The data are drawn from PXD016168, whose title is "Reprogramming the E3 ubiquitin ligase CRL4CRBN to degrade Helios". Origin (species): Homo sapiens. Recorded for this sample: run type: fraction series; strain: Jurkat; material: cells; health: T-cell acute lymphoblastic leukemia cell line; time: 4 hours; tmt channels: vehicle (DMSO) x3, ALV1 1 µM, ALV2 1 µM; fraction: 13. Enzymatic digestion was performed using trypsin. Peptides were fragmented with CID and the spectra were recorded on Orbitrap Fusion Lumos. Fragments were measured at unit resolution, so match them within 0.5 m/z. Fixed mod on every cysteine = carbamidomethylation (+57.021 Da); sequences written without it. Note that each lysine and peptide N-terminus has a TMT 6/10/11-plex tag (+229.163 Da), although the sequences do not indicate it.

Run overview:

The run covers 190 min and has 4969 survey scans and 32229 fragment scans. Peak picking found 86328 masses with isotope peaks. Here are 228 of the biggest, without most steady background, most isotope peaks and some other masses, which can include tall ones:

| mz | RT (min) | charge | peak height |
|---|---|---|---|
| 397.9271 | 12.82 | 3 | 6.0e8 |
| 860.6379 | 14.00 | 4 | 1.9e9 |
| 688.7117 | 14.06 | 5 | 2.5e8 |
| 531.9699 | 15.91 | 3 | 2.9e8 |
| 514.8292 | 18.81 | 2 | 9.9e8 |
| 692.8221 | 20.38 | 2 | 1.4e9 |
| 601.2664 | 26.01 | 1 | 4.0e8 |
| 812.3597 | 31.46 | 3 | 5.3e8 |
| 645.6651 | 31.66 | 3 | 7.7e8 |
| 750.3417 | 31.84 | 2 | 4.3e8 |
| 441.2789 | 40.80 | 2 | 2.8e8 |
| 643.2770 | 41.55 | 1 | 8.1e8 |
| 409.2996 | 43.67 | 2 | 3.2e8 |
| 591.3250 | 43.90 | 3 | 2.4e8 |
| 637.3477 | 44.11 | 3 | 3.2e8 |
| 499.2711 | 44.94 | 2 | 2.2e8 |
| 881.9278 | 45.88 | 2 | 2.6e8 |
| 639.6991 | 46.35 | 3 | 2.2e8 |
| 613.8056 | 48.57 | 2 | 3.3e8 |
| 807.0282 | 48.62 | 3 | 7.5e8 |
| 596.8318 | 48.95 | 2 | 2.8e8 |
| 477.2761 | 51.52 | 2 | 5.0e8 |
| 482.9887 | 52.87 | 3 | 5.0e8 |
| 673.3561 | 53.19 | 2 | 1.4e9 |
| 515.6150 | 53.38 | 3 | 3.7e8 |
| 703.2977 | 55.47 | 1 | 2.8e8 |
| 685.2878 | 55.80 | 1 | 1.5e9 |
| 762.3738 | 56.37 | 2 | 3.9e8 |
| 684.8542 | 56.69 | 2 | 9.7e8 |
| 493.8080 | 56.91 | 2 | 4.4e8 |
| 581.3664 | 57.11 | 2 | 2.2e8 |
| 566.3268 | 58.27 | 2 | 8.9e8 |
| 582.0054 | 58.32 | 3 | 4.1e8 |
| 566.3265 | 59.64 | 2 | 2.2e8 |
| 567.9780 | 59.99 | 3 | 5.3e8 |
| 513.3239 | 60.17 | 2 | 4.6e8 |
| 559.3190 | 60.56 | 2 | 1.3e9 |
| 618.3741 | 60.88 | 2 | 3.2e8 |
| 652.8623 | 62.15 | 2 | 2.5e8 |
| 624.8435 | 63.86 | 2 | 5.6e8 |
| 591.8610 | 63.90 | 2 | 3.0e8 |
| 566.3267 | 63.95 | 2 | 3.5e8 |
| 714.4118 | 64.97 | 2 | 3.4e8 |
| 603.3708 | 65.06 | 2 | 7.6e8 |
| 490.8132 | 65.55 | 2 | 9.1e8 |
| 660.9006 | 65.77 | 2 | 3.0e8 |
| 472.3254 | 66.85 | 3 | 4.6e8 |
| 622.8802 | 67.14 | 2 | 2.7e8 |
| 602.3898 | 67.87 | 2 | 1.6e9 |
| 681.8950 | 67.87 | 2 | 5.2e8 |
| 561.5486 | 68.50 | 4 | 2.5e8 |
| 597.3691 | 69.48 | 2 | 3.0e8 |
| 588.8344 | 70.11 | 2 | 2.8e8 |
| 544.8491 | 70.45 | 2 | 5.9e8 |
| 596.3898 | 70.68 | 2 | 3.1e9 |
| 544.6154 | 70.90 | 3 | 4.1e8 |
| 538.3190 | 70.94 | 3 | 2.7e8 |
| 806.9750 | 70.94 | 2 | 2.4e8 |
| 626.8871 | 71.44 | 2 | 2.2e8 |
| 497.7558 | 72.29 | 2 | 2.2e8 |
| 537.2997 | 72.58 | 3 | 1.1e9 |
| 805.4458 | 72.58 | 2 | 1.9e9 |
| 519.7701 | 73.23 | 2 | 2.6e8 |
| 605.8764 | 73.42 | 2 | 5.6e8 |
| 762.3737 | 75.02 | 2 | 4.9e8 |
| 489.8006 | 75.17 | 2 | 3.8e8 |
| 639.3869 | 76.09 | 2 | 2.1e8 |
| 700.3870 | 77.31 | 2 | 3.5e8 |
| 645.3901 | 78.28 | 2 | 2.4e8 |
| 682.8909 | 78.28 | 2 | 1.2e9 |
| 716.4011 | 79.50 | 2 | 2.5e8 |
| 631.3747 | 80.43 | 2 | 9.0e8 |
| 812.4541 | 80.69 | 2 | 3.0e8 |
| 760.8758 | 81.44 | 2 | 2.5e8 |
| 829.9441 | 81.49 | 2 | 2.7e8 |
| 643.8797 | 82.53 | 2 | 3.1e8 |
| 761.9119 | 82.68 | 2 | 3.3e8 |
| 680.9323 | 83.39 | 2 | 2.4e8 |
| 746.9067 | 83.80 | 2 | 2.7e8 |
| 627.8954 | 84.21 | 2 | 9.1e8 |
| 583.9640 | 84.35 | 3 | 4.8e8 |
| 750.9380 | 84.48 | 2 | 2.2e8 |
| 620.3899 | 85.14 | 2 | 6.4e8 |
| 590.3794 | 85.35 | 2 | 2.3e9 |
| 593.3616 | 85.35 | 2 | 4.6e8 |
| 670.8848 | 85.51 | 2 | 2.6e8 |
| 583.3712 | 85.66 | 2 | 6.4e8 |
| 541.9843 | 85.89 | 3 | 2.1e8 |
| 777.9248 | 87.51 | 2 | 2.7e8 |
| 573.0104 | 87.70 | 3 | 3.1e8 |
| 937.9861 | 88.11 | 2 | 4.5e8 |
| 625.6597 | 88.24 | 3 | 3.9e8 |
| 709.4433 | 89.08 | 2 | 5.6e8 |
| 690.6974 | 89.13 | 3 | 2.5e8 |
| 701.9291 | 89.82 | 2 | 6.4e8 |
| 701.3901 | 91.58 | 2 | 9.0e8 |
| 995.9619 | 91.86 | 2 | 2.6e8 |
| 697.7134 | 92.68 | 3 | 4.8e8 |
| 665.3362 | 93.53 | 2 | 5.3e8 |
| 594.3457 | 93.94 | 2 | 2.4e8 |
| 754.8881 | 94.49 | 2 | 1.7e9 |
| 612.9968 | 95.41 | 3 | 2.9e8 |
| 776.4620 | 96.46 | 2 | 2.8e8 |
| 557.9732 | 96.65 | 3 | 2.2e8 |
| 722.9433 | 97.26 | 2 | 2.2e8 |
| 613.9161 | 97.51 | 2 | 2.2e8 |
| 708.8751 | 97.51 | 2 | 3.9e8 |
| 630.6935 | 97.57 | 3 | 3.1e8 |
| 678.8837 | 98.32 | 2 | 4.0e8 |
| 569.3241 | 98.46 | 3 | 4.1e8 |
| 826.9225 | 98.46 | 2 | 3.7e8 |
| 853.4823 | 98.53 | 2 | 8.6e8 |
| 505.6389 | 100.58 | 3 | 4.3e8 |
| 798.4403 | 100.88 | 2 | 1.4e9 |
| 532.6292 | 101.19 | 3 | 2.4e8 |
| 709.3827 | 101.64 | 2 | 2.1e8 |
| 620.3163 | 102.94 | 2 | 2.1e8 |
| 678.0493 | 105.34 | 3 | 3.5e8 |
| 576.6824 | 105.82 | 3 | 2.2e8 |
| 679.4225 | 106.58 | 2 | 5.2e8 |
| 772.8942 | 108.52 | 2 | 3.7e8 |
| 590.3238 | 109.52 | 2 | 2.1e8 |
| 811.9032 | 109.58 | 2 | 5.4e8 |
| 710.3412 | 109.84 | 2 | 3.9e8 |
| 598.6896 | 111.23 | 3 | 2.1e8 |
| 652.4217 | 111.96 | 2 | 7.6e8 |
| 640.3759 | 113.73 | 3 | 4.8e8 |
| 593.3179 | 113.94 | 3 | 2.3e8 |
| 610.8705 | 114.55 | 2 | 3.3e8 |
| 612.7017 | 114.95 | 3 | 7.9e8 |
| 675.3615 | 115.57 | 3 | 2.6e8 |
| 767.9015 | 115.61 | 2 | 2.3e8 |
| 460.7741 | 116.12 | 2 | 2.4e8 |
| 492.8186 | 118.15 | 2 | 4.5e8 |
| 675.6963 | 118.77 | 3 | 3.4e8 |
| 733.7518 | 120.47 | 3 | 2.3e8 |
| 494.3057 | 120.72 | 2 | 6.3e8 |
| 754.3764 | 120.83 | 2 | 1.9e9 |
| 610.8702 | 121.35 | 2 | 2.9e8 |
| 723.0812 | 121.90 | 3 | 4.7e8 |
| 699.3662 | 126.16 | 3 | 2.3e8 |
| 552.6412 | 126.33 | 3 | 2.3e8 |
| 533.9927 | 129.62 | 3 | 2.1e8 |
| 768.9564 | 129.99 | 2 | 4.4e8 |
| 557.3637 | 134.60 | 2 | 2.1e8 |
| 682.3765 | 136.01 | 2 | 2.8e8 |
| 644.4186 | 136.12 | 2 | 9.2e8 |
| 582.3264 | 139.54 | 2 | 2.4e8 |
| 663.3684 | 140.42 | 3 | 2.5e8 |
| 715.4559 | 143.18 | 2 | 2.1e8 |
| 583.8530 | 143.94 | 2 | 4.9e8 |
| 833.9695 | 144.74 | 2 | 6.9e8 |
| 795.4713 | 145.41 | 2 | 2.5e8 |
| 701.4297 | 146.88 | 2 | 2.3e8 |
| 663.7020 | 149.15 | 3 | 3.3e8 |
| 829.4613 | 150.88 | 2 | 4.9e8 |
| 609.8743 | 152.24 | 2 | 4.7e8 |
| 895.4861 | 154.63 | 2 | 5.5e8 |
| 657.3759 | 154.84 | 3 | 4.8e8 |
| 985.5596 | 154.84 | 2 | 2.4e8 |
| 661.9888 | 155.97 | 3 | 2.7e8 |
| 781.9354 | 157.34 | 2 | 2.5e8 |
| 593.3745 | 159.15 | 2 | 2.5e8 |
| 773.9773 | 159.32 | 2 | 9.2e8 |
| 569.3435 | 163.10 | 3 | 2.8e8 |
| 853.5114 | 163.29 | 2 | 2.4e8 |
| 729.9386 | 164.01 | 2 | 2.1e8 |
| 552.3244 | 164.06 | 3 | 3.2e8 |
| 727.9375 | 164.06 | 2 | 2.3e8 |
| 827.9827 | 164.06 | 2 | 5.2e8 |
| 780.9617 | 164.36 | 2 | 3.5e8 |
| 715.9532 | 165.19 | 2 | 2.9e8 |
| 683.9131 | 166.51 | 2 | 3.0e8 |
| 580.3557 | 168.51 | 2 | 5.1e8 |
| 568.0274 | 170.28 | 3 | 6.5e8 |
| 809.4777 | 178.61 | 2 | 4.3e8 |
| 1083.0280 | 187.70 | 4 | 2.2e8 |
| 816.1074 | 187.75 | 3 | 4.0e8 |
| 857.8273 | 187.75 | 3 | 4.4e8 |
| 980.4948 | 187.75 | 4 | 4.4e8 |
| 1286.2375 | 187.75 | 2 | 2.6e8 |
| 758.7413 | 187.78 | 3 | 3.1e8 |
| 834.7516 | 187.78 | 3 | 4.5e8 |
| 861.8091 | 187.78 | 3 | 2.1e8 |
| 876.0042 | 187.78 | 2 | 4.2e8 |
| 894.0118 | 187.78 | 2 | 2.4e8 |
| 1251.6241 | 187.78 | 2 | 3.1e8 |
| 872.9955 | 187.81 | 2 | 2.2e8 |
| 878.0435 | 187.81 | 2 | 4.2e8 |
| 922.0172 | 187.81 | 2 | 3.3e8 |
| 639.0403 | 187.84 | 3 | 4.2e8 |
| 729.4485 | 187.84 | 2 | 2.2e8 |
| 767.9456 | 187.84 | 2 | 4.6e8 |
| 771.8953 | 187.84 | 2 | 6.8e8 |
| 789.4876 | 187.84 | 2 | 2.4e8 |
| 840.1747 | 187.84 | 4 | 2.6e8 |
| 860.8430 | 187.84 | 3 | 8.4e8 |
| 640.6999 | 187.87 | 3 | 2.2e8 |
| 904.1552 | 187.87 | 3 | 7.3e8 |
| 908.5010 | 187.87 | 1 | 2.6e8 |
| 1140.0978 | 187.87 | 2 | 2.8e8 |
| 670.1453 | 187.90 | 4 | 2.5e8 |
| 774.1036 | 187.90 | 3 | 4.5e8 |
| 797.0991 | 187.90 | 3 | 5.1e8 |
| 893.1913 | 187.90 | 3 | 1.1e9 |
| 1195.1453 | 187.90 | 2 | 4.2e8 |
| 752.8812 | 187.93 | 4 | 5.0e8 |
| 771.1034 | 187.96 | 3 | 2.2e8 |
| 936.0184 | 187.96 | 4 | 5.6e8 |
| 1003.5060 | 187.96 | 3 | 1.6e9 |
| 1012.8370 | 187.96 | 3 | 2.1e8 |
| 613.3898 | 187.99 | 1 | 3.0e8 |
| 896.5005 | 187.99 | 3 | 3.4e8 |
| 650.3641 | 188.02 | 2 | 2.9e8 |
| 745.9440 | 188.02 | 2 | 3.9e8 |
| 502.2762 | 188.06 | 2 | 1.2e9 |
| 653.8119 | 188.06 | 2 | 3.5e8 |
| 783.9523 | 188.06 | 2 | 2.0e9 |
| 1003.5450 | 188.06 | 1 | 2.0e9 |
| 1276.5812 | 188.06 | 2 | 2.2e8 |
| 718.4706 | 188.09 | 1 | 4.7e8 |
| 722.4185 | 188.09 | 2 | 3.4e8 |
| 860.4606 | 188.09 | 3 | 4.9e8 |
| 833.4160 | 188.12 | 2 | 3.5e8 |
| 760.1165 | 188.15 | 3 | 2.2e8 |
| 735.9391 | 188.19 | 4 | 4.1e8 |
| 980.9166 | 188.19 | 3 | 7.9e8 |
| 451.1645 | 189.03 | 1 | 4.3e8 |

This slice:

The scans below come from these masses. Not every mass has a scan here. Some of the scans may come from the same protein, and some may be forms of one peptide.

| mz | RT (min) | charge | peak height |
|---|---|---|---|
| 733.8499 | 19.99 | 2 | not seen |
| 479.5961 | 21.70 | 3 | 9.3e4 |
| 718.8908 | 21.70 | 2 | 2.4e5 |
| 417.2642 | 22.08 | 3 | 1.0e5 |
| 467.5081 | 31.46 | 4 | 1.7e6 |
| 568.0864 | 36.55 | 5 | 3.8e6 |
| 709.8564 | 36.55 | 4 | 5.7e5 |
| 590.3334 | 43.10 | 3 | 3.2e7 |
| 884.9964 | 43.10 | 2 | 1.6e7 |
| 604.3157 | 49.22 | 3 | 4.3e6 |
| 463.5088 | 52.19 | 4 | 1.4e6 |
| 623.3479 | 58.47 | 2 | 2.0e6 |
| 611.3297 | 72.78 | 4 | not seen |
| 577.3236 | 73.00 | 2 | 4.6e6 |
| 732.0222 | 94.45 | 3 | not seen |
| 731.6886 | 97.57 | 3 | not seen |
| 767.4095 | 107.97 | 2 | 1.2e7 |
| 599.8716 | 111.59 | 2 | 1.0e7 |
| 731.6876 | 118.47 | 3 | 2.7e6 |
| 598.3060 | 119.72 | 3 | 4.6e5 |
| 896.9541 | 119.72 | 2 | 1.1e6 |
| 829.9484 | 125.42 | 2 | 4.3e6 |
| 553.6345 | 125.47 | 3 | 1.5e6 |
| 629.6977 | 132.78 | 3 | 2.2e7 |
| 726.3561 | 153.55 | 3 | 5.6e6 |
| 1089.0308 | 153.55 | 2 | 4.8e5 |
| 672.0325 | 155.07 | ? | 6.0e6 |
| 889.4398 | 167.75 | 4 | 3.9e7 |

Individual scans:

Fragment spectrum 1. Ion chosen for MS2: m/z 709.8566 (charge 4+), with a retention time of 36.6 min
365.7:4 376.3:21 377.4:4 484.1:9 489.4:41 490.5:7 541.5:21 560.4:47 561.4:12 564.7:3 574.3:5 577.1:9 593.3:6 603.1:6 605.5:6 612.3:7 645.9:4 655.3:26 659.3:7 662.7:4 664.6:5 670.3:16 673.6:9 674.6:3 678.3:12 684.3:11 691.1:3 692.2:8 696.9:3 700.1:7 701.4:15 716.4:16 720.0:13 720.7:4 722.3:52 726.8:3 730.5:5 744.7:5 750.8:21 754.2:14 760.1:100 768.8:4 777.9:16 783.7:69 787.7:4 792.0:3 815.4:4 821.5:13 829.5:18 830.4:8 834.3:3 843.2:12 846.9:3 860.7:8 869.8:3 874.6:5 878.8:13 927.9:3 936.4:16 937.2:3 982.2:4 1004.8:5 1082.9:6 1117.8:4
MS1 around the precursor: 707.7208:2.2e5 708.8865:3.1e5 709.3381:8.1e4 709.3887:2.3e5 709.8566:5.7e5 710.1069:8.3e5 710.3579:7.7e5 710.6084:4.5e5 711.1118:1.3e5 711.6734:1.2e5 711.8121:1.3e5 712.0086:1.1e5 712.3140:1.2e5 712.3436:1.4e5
Match: HYEAVHDAGNDSGHGGESNLALK (prob. 0.99)
Peak annotations: [(376.3, "y1+"), (377.4, "y1+ isotope"), (484.1, "b6++"), (489.4, "y2+"), (490.5, "y2+ isotope"), (541.5, "b7++"), (560.4, "y3+"), (561.4, "y3+ isotope"), (577.1, "b8++"), (655.3, "b17+++ or y4-H2O+"), (659.3, "b3+"), (670.3, "y18+++"), (673.6, "y4+"), (674.6, "y4+ isotope"), (684.3, "b18+++"), (700.1, "y12++"), (720.0, "b11++"), (722.3, "b19+++"), (730.5, "b4+"), (760.1, "b20+++"), (783.7, "b21+++"), (787.7, "y5+"), (792.0, "b13++"), (821.5, "b22+++"), (829.5, "b5+"), (830.4, "b5+ isotope"), (843.2, "y15++"), (860.7, "b14++"), (874.6, "y6+"), (878.8, "y16++"), (936.4, "y17++"), (982.2, "b17++"), (1004.8, "y18++"), (1117.8, "y9+")]

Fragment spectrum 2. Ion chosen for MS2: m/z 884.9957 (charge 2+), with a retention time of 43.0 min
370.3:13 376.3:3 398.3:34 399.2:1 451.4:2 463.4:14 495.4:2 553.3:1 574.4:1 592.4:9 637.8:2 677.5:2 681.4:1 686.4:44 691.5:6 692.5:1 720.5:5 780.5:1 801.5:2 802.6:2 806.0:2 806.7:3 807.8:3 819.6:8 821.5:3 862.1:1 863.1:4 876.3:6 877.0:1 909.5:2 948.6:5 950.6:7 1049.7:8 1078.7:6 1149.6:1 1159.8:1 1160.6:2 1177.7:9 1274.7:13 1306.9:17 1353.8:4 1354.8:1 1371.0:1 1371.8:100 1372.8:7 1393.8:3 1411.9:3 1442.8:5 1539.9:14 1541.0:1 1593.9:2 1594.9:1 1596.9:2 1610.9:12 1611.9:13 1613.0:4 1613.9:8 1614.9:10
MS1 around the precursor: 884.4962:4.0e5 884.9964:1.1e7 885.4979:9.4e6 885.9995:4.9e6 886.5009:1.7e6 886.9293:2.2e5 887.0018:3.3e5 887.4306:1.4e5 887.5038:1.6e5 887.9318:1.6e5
Match: PAPPQTEQVESK (prob. 0.99)
Peak annotations: [(370.3, "a2+"), (376.3, "y1+"), (398.3, "b2+"), (399.2, "b2+ isotope"), (463.4, "y2+"), (495.4, "b3+"), (592.4, "y3+ or b4+"), (677.5, "y10-H2O++"), (686.4, "y10++"), (691.5, "y4+"), (720.5, "b5+"), (819.6, "y5+"), (821.5, "b6+"), (876.3, "prec-H2O++"), (948.6, "y6+"), (950.6, "b7+"), (1049.7, "y7+"), (1078.7, "b8+"), (1177.7, "y8+ or b9+"), (1274.7, "y9+"), (1306.9, "b10+"), (1353.8, "y10-H2O+"), (1371.8, "y10+"), (1372.8, "y10+ isotope"), (1393.8, "b11+"), (1442.8, "y11+")]

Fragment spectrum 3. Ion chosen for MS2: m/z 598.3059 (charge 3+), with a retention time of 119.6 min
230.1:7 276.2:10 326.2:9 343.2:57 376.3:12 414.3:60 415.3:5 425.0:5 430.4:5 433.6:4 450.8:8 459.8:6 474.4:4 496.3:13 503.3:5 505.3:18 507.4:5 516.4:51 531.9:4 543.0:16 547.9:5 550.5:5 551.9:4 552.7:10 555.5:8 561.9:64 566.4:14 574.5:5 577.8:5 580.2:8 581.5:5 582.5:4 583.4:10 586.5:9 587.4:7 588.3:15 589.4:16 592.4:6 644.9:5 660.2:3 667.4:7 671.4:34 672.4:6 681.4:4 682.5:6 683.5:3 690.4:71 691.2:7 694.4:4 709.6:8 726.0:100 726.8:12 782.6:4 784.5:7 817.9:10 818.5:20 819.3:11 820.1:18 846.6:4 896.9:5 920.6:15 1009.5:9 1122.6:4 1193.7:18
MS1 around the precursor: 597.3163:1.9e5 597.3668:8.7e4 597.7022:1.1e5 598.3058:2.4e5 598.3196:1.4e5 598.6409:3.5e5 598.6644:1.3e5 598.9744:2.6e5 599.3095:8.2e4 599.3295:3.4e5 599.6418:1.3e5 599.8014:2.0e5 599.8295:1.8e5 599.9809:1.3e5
Match: LSGTCTCLAWAPAR (prob. 0.99)
Peak annotations: [(326.2, "y3-NH3+"), (343.2, "y3+ or b1+"), (414.3, "y4+"), (415.3, "y4+ isotope"), (430.4, "b2+"), (496.3, "b7-H2O++"), (505.3, "b7++"), (552.7, "b8-H2O++"), (561.9, "b8++"), (583.4, "y5-NH3+"), (588.3, "b4+ or b9-H2O++"), (671.4, "y6+"), (672.4, "y6+ isotope"), (681.4, "b10-H2O++"), (682.5, "y12++"), (690.4, "b10++"), (726.0, "y13++ or b11++"), (784.5, "y7+"), (1009.5, "b7+"), (1122.6, "b8+"), (1193.7, "b9+")]

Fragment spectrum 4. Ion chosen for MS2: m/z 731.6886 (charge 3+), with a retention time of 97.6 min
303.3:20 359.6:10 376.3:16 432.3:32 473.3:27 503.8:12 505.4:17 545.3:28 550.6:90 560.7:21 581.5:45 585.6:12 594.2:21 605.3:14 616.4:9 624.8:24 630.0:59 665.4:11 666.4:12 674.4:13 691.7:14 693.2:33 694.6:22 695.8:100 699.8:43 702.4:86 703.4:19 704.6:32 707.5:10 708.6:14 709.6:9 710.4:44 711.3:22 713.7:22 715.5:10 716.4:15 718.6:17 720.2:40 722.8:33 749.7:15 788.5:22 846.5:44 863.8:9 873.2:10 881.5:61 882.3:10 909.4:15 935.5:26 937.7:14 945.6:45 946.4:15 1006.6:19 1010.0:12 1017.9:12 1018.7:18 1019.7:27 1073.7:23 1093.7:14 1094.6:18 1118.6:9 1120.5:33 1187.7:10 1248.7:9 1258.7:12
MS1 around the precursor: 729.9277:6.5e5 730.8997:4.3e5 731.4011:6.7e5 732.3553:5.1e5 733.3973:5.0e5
Match: EMDLQVQNAM[Oxidation]DQLEQR (prob. 0.99)
Peak annotations: [(303.3, "y2+"), (432.3, "y3+"), (503.8, "y8++"), (545.3, "y4+"), (560.7, "y9++"), (585.6, "b8-H2O++"), (605.3, "b3+"), (624.8, "y10++"), (630.0, "b9++"), (674.4, "y11++"), (694.6, "b10-H2O++"), (718.6, "b4+"), (788.5, "y6+"), (846.5, "b5+"), (881.5, "b13++"), (935.5, "y7+"), (945.6, "b6+"), (1006.6, "y8+"), (1010.0, "b15++"), (1073.7, "b7+"), (1120.5, "y9+"), (1187.7, "b8+"), (1248.7, "y10+"), (1258.7, "b9+")]

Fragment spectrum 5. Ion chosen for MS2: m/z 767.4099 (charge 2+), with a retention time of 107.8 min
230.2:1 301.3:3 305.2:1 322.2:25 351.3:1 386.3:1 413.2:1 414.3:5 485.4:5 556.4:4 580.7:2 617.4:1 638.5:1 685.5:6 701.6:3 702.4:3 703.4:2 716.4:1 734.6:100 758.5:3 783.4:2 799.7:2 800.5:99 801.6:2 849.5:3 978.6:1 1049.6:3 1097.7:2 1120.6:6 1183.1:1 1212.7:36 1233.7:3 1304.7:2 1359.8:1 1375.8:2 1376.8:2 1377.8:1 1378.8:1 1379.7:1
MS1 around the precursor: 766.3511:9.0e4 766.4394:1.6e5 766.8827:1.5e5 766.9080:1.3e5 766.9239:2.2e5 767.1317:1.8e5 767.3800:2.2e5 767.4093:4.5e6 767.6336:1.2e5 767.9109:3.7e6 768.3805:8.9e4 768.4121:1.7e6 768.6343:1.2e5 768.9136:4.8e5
Match: AIAAEDPSLDFR (prob. 0.99)
Peak annotations: [(301.3, "b1+"), (322.2, "y2+"), (386.3, "a2+"), (414.3, "b2+"), (485.4, "b3+"), (556.4, "b4+"), (685.5, "b5+"), (734.6, "y6+"), (758.5, "prec-H2O++"), (800.5, "b6+"), (801.6, "b6+ isotope"), (849.5, "y7+"), (1049.6, "y9+"), (1097.7, "b9+"), (1120.6, "y10+"), (1212.7, "b10+"), (1233.7, "y11+"), (1359.8, "b11+")]

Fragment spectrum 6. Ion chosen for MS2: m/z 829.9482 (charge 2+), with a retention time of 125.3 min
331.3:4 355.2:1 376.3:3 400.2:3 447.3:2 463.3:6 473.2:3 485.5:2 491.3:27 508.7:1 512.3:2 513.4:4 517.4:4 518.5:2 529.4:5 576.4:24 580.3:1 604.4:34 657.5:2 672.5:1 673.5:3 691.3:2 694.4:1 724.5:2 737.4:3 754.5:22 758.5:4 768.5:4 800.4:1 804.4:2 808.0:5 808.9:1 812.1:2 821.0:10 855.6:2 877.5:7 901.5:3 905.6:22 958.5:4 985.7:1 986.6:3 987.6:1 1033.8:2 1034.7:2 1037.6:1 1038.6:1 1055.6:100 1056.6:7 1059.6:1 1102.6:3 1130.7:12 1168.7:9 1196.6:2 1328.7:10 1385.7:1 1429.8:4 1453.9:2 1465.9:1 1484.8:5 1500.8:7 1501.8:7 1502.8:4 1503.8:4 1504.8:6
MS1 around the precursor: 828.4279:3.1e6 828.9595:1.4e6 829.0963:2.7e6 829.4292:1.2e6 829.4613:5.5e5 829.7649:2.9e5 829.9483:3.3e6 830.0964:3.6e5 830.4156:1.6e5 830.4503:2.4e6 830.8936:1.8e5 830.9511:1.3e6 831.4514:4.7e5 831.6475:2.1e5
Match: TCIPGFPGAPSAVR (prob. 0.99)
Peak annotations: [(331.3, "b1+"), (463.3, "a2+"), (473.2, "b2-H2O+"), (491.3, "b2+"), (512.3, "y5-NH3+"), (529.4, "y5+"), (576.4, "a3+"), (604.4, "b3+"), (673.5, "a4+"), (737.4, "y8-NH3+"), (754.5, "y8+"), (758.5, "b5+"), (821.0, "prec-H2O++"), (877.5, "a6+"), (901.5, "y9+"), (905.6, "b6+"), (958.5, "y10+"), (1037.6, "y11-H2O+"), (1055.6, "y11+"), (1056.6, "y11+ isotope"), (1059.6, "b8+"), (1130.7, "b9+"), (1168.7, "y12+"), (1328.7, "y13+"), (1484.8, "b13+")]

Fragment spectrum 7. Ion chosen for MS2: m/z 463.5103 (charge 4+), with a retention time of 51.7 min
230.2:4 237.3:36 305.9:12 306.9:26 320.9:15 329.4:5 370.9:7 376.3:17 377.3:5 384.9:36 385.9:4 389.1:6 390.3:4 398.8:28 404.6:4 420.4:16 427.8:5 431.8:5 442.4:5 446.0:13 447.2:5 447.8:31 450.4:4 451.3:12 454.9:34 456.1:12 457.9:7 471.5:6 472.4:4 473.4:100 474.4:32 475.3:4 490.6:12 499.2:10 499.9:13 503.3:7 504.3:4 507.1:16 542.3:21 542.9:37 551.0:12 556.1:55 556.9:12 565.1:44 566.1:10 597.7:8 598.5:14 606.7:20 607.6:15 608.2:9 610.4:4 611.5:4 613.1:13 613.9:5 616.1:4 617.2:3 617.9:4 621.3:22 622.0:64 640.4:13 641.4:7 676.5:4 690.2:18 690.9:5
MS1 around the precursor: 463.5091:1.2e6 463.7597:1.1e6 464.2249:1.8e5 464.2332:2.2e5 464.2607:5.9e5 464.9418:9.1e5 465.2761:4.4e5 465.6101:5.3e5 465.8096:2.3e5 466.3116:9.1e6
Match: CLHQAASMIHPK (prob. 0.99)
Peak annotations: [(237.3, "y2++"), (305.9, "y3++"), (320.9, "b3++"), (376.3, "y1+"), (377.3, "y1+ isotope"), (384.9, "b4++"), (420.4, "b5++"), (471.5, "y6++"), (473.4, "y2+"), (474.4, "y2+ isotope"), (499.2, "b7++"), (503.3, "b2+"), (507.1, "y7++"), (542.3, "y8++"), (565.1, "b8++"), (606.7, "y9++"), (610.4, "y3+"), (621.3, "b9++"), (640.4, "b3+"), (641.4, "b3+ isotope"), (690.2, "b10++")]

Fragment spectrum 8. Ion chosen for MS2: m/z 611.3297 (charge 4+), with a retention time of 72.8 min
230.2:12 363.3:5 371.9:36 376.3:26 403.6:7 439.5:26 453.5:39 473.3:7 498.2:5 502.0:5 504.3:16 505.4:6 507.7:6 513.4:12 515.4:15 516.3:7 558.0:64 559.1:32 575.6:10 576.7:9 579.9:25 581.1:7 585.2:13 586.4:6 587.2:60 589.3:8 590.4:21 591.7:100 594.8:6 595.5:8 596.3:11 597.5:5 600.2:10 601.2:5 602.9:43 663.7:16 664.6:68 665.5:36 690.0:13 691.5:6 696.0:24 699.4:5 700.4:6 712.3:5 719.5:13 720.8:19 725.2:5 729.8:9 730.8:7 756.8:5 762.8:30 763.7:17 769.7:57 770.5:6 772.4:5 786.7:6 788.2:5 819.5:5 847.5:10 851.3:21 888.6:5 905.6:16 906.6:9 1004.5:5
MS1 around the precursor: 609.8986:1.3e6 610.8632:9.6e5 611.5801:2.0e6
Match: ERPPPVPNPDY[Phospho]EPIRK (prob. 0.99)
Peak annotations: [(371.9, "y4++"), (376.3, "y1+"), (453.5, "b6++"), (502.0, "b7++"), (513.4, "y10+++"), (515.4, "b2+"), (516.3, "b2+ isotope"), (558.0, "y6++"), (663.7, "y8++"), (691.5, "b4-H2O+"), (720.8, "y9++"), (769.7, "y10++"), (786.7, "b11++"), (851.3, "b12++"), (888.6, "b6-NH3+"), (905.6, "b6+"), (906.6, "b6+ isotope")]

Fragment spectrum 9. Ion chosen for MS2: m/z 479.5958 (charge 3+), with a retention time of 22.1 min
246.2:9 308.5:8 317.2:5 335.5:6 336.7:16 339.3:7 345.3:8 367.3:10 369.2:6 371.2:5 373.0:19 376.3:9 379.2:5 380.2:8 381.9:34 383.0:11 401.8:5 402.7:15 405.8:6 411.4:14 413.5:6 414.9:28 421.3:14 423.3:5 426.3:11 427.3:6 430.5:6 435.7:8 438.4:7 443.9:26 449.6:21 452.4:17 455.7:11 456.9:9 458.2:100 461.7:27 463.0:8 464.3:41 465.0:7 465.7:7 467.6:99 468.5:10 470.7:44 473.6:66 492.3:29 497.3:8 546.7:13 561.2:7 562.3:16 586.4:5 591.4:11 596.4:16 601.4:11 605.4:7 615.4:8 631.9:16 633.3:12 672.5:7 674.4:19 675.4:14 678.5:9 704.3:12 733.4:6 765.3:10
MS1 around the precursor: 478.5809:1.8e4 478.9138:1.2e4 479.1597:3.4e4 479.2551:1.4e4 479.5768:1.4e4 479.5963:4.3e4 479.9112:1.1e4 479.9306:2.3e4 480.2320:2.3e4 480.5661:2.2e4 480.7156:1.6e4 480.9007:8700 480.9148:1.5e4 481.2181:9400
Match: QATAASSVM[Oxidation]VAR (prob. 0.90)
Peak annotations: [(246.2, "y2+"), (345.3, "y3+"), (380.2, "b6++"), (464.3, "b8-H2O++"), (492.3, "y4+"), (546.7, "b9++"), (591.4, "y5+"), (596.4, "b10++"), (601.4, "b4+"), (631.9, "b11++"), (672.5, "b5+"), (678.5, "y6+"), (765.3, "y7+")]

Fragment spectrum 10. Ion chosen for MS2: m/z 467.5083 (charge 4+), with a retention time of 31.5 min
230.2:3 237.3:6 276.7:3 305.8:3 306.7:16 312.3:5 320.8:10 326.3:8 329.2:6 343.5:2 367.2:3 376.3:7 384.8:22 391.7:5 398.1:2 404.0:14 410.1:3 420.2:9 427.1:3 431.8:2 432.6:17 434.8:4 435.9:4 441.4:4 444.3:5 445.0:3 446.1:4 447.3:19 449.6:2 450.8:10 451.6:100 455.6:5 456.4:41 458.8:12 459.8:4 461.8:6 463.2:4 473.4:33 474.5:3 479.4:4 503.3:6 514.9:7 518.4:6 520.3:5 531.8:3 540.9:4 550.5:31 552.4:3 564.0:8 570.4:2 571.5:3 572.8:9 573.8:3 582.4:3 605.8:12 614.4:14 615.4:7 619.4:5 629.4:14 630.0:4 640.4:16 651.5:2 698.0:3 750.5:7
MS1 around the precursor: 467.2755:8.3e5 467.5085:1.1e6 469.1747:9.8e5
Relative to scan 7, the neutral mass is about 15.99 Da heavier. Shared peaks include that scan's b2+, b3+, b3++, b4++, b5++, y1+ and y2+. Moved by the same mass, divided by the ion's charge: scan 7's b8++ to 572.8, b9++ to 629.4, y8++ to 550.5, y9++ to 614.4.
Match: CLHQAASM[Oxidation]IHPK (prob. 0.99)
Peak annotations: [(320.8, "b3++"), (376.3, "y1+"), (384.8, "b4++"), (420.2, "b5++"), (473.4, "y2+"), (474.5, "y2+ isotope"), (503.3, "b2+"), (550.5, "y8++"), (564.0, "b8-H2O++"), (572.8, "b8++"), (614.4, "y9++"), (629.4, "b9++"), (640.4, "b3+")]

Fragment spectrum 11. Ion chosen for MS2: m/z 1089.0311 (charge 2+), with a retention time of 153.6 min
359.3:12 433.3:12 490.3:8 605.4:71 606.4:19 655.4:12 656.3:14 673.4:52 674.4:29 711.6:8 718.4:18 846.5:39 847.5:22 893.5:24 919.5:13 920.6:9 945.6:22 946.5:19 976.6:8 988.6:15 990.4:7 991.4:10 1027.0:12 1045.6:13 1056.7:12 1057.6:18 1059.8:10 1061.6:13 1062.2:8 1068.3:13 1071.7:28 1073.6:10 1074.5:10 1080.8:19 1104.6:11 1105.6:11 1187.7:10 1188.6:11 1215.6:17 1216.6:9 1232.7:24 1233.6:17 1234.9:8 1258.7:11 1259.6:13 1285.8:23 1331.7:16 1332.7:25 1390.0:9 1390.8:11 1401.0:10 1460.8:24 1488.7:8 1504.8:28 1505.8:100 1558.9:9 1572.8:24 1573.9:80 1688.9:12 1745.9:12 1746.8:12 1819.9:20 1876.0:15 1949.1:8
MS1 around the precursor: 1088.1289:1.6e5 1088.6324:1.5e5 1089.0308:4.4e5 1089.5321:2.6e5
Compared with scan 4, the neutral mass is about 16.00 Da lighter. Shared peaks include that scan's b3+, b4+, b5+, b6+, b7+, b8+ and b9+. Shifted by that mass: scan 4's y7+ to 919.5, y8+ to 990.4, y9+ to 1104.6, y10+ to 1232.7.
Match: EMDLQVQNAMDQLEQR (prob. 0.99)
Peak annotations: [(359.3, "b1+"), (490.3, "b2+"), (605.4, "b3+"), (606.4, "b3+ isotope"), (655.4, "y5-H2O+"), (656.3, "y5-NH3+"), (673.4, "y5+"), (674.4, "y5+ isotope"), (718.4, "b4+"), (846.5, "b5+"), (847.5, "b5+ isotope"), (919.5, "y7+"), (920.6, "y7+ isotope"), (945.6, "b6+"), (990.4, "y8+"), (1045.6, "a7+"), (1056.7, "b7-NH3+"), (1073.6, "b7+"), (1104.6, "y9+"), (1187.7, "b8+"), (1215.6, "y10-NH3+"), (1216.6, "y10-NH3+ isotope"), (1232.7, "y10+"), (1233.6, "y10+ isotope"), (1258.7, "b9+"), (1331.7, "y11+"), (1504.8, "b11+"), (1572.8, "y13+"), (1745.9, "b13+"), (1746.8, "b13+ isotope")]

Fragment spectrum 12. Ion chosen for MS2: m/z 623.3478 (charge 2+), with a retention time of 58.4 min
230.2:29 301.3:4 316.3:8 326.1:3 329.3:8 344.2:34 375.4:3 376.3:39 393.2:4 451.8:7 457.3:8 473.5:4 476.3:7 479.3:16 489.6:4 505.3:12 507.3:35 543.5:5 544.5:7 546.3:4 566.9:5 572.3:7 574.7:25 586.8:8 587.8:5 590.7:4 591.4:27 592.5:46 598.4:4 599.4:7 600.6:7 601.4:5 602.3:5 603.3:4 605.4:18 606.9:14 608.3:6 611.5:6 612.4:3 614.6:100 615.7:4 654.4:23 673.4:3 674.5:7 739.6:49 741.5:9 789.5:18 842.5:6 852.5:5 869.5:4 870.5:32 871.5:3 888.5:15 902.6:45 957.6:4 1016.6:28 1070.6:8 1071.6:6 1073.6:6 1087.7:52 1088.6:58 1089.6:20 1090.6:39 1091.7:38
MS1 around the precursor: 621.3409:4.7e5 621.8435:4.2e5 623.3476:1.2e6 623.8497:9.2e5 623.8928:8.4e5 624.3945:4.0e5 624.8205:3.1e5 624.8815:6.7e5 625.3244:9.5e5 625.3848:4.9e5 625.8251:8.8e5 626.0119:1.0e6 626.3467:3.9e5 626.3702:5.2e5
Match: not identified

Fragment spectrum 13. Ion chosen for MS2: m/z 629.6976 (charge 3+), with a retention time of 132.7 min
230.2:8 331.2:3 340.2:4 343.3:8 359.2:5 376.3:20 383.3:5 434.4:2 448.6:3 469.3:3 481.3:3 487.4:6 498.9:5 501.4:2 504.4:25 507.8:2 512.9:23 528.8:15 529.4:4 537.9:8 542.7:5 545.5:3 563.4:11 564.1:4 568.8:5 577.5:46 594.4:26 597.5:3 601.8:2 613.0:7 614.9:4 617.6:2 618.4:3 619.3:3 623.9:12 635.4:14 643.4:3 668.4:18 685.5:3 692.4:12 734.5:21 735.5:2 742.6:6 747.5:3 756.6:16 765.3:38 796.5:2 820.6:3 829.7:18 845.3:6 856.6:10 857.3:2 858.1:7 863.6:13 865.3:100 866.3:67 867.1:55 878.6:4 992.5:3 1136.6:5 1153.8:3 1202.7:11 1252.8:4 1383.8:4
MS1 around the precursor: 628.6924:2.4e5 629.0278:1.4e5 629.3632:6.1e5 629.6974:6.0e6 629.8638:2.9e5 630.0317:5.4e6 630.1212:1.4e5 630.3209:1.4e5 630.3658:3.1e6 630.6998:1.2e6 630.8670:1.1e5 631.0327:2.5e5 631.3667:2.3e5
Match: EGLRPLEEVMQK (prob. 0.99)
Peak annotations: [(331.2, "a1+"), (343.3, "b4++"), (359.2, "b1+"), (376.3, "y1+"), (448.6, "b6++"), (487.4, "y2-NH3+"), (501.4, "a3+"), (504.4, "y2+"), (512.9, "b7++"), (529.4, "b3+"), (577.5, "b8++"), (601.8, "y8++"), (623.9, "prec-H2O+++"), (635.4, "y3+"), (668.4, "b4-NH3+"), (685.5, "b4+"), (692.4, "b10++"), (734.5, "y4+"), (735.5, "y4+ isotope"), (747.5, "b11-H2O++"), (756.6, "b11++"), (765.3, "y11++"), (863.6, "y5+"), (878.6, "b6-NH3+"), (992.5, "y6+"), (1136.6, "b8-NH3+"), (1153.8, "b8+"), (1202.7, "y8+"), (1252.8, "b9+"), (1383.8, "b10+")]

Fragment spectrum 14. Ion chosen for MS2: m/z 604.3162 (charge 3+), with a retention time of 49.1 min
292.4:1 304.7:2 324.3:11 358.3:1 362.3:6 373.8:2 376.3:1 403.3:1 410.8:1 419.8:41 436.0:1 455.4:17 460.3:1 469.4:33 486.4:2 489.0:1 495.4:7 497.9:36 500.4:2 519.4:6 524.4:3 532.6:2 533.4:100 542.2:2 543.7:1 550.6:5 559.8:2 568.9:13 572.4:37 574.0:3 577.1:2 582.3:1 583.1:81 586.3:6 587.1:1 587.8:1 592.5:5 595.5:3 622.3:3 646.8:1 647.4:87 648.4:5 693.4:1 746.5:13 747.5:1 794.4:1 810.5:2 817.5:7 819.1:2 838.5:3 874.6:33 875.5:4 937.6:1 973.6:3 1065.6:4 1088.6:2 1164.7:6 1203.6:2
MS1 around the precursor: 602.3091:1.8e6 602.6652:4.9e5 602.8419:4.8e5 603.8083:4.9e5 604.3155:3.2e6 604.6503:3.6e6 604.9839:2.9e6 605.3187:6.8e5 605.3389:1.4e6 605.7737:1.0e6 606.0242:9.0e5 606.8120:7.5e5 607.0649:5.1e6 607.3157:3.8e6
Match: QHLDDVGAVPM[Oxidation]VER (prob. 0.99)
Peak annotations: [(304.7, "b3++"), (324.3, "y5++"), (362.3, "b4++"), (373.8, "y6++"), (419.8, "b5++"), (469.4, "b6++"), (495.4, "b2+"), (497.9, "b7++"), (524.4, "b8-H2O++"), (533.4, "b8++"), (574.0, "b9-H2O++"), (583.1, "b9++"), (647.4, "y5+"), (648.4, "y5+ isotope"), (746.5, "y6+"), (747.5, "y6+ isotope"), (817.5, "y7+"), (838.5, "b5+"), (874.6, "y8+"), (875.5, "y8+ isotope"), (973.6, "y9+"), (1065.6, "b8+"), (1088.6, "y10+"), (1164.7, "b9+"), (1203.6, "y11+")]

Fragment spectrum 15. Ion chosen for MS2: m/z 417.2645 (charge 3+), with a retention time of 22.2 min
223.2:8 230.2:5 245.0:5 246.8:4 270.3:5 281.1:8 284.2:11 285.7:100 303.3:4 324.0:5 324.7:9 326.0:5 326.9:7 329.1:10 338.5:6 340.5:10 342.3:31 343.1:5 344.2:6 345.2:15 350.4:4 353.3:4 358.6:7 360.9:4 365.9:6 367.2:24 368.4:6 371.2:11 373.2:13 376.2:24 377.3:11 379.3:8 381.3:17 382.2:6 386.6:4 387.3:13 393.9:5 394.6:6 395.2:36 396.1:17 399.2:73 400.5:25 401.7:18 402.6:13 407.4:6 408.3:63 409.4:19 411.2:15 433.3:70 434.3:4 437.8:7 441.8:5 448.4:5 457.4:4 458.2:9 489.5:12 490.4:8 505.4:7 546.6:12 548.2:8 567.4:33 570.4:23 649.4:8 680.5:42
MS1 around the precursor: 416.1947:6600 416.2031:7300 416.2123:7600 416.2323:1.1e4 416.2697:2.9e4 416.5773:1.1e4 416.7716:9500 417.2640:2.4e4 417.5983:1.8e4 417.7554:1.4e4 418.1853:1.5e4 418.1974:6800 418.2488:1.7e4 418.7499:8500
Match: LSHLHGK (prob. 0.99)
Peak annotations: [(284.2, "b3++"), (285.7, "y3++"), (342.3, "y4++"), (376.2, "y1+"), (433.3, "y2+"), (434.3, "y2+ isotope"), (437.8, "b6++"), (567.4, "b3+"), (570.4, "y3+"), (680.5, "b4+")]

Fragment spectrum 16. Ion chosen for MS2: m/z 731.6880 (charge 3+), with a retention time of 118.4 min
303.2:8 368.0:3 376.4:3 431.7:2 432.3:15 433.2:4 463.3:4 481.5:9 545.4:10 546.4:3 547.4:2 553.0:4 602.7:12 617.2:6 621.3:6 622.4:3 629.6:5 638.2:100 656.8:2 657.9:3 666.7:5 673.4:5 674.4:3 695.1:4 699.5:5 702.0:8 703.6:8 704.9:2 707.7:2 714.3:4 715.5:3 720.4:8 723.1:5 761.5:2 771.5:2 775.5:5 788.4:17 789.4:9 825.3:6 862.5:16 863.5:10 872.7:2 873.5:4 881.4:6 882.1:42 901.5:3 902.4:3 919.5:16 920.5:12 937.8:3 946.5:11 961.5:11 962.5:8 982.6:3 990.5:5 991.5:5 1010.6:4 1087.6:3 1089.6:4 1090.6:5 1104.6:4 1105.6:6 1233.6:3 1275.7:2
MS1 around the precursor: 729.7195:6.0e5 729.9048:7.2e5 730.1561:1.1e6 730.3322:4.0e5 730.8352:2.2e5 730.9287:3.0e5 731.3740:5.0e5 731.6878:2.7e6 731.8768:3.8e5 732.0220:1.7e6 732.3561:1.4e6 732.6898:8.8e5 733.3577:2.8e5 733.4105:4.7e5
The same precursor as scan 4, but 21 min later. A modification may sit on another residue here, which would move the fragments between the two sites. Recurring here: that scan's b13++, y2+, y3+, y4+ and y6+.
Match: EM[Oxidation]DLQVQNAMDQLEQR (prob. 0.99)
Peak annotations: [(303.2, "y2+"), (432.3, "y3+"), (433.2, "y3+ isotope"), (481.5, "b6++"), (545.4, "y4+"), (546.4, "y4+ isotope"), (553.0, "y9++"), (602.7, "b8++"), (621.3, "b3+"), (638.2, "b9++"), (673.4, "y5+"), (674.4, "y5+ isotope"), (703.6, "b10++"), (788.4, "y6+"), (789.4, "y6+ isotope"), (862.5, "b5+"), (863.5, "b5+ isotope"), (881.4, "b13++"), (901.5, "y7-H2O+"), (902.4, "y7-NH3+"), (919.5, "y7+"), (920.5, "y7+ isotope"), (961.5, "b6+"), (962.5, "b6+ isotope"), (990.5, "y8+"), (1087.6, "y9-NH3+"), (1089.6, "b7+"), (1104.6, "y9+")]

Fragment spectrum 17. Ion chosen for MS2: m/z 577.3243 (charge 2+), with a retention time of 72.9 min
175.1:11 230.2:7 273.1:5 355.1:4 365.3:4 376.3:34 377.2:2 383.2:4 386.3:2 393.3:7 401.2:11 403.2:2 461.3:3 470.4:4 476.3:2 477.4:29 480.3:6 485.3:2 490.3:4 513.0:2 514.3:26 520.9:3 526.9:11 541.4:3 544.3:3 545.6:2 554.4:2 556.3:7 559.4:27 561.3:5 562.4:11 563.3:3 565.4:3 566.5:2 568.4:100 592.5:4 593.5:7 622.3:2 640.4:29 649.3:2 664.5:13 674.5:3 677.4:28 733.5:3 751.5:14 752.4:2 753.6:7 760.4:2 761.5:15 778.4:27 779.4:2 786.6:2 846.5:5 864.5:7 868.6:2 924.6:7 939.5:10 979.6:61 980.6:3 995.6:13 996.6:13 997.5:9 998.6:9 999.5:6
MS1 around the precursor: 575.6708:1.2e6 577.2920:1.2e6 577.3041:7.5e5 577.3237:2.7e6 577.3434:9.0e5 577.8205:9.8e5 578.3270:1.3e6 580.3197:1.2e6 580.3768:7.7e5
Match: YSLASLDR (prob. 0.99)
Peak annotations: [(175.1, "y1+"), (273.1, "y2-NH3+"), (365.3, "a1+"), (393.3, "b1+"), (480.3, "b2+"), (490.3, "y4+"), (544.3, "y5-NH3+"), (561.3, "y5+"), (565.4, "a3+"), (568.4, "prec-H2O++"), (593.5, "b3+"), (664.5, "b4+"), (674.5, "y6+"), (733.5, "b5-H2O+"), (751.5, "b5+"), (752.4, "b5+ isotope"), (761.5, "y7+"), (846.5, "b6-H2O+"), (864.5, "b6+"), (979.6, "b7+"), (980.6, "b7+ isotope")]

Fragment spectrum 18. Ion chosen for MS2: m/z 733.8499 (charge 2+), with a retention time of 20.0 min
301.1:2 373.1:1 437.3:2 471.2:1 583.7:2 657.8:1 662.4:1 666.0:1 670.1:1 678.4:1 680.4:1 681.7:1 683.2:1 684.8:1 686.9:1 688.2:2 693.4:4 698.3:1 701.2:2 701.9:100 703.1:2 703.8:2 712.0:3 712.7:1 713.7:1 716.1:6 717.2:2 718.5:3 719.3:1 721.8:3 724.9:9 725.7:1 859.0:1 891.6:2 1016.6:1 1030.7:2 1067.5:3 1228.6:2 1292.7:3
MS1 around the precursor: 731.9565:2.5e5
Match: AVANMQGEM[Oxidation]DR (prob. 0.90)
Peak annotations: [(724.9, "prec-H2O++"), (1067.5, "y9+"), (1292.7, "b10+")]

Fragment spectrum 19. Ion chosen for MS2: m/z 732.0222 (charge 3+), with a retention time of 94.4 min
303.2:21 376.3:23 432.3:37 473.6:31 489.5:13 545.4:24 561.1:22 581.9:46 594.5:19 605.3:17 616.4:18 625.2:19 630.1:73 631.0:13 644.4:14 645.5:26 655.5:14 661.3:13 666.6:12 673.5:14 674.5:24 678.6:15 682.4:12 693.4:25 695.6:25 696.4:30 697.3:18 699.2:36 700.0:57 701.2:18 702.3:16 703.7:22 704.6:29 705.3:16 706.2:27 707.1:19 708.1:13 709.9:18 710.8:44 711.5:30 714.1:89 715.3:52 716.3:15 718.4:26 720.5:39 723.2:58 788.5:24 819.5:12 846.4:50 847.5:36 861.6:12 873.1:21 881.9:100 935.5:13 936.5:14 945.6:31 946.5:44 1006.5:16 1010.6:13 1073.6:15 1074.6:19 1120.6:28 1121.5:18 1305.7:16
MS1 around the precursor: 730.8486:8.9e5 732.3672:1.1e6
Match: EMDLQVQNAM[Oxidation]DQLEQR at M+1 (prob. 0.75) / EMDLQVQN[Deamidated]AM[Oxidation]DQLEQR (prob. 0.20)
Deamidation and a 13C precursor both add about 1 Da.
Peak annotations (top candidate): [(303.2, "y2+"), (432.3, "y3+"), (545.4, "y4+"), (561.1, "y9++"), (594.5, "b8++"), (605.3, "b3+"), (625.2, "y10++"), (630.1, "b9++"), (655.5, "y5-H2O+"), (673.5, "y5+"), (674.5, "y11++"), (703.7, "b10++"), (718.4, "b4+"), (788.5, "y6+"), (846.4, "b5+"), (881.9, "b13++"), (935.5, "y7+"), (945.6, "b6+"), (1006.5, "y8+"), (1073.6, "b7+"), (1120.6, "y9+"), (1121.5, "y9+ isotope")]

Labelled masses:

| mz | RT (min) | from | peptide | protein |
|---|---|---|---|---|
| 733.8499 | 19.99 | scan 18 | AVANMQGEM[Oxidation]DR | ZMYND11 |
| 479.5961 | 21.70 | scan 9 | QATAASSVM[Oxidation]VAR | DUS2 |
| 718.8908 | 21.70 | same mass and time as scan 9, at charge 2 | QATAASSVM[Oxidation]VAR | DUS2 |
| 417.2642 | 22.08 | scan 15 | LSHLHGK | WDR43 |
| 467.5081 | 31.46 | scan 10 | CLHQAASM[Oxidation]IHPK | CNOT10 |
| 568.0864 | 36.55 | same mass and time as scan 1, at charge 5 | HYEAVHDAGNDSGHGGESNLALK | EEA1 |
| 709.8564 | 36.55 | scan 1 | HYEAVHDAGNDSGHGGESNLALK | EEA1 |
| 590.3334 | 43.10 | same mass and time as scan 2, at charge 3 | PAPPQTEQVESK | WDR43 |
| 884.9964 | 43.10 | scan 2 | PAPPQTEQVESK | WDR43 |
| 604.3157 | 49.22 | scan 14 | QHLDDVGAVPM[Oxidation]VER | KANSL1 |
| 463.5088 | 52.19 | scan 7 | CLHQAASMIHPK | CNOT10 |
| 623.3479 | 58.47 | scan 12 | not assigned | - |
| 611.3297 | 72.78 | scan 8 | ERPPPVPNPDY[Phospho]EPIRK | CD3E |
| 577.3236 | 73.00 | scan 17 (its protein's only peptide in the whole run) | YSLASLDR | REXO1 (rests on one peptide) |
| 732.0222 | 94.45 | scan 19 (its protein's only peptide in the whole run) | EMDLQVQNAM[Oxidation]DQLEQR at M+1 (uncertain) | ING3 (rests on one peptide) |
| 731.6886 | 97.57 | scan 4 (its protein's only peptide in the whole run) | EMDLQVQNAM[Oxidation]DQLEQR | ING3 (rests on one peptide) |
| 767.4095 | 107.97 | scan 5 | AIAAEDPSLDFR | KANSL1 |
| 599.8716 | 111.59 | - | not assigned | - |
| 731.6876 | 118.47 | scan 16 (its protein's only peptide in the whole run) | EM[Oxidation]DLQVQNAMDQLEQR | ING3 (rests on one peptide) |
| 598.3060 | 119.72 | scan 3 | LSGTCTCLAWAPAR | WDR43 |
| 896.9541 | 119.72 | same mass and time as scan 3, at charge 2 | LSGTCTCLAWAPAR | WDR43 |
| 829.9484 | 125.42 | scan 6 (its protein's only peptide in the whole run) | TCIPGFPGAPSAVR | HCFC2 (rests on one peptide) |
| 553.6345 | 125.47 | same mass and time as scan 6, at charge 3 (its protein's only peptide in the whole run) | TCIPGFPGAPSAVR | HCFC2 (rests on one peptide) |
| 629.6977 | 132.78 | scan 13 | EGLRPLEEVMQK | DUS2 |
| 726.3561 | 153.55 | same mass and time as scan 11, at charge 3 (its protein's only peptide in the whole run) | EMDLQVQNAMDQLEQR | ING3 (rests on one peptide) |
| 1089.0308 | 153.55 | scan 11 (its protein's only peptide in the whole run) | EMDLQVQNAMDQLEQR | ING3 (rests on one peptide) |
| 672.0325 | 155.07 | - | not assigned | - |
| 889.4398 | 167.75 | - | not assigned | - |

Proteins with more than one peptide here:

- Scans 2, 3 and 15: 3 peptides of WD repeat-containing protein 43 (WDR43, Q15061). These scans cover residues 58-71, 417-428 and 565-571 of its 677 residues.
- Scans 5 and 14: 2 peptides of KAT8 regulatory NSL complex subunit 1 (KANSL1, Q7Z3B3). These scans cover residues 53-64 and 749-762 of its 1105 residues.
- Scans 9 and 13: 2 peptides of tRNA-dihydrouridine(20) synthase [NAD(P)+]-like (DUS2, Q9NX74). These scans cover residues 232-243 and 255-266 of its 493 residues.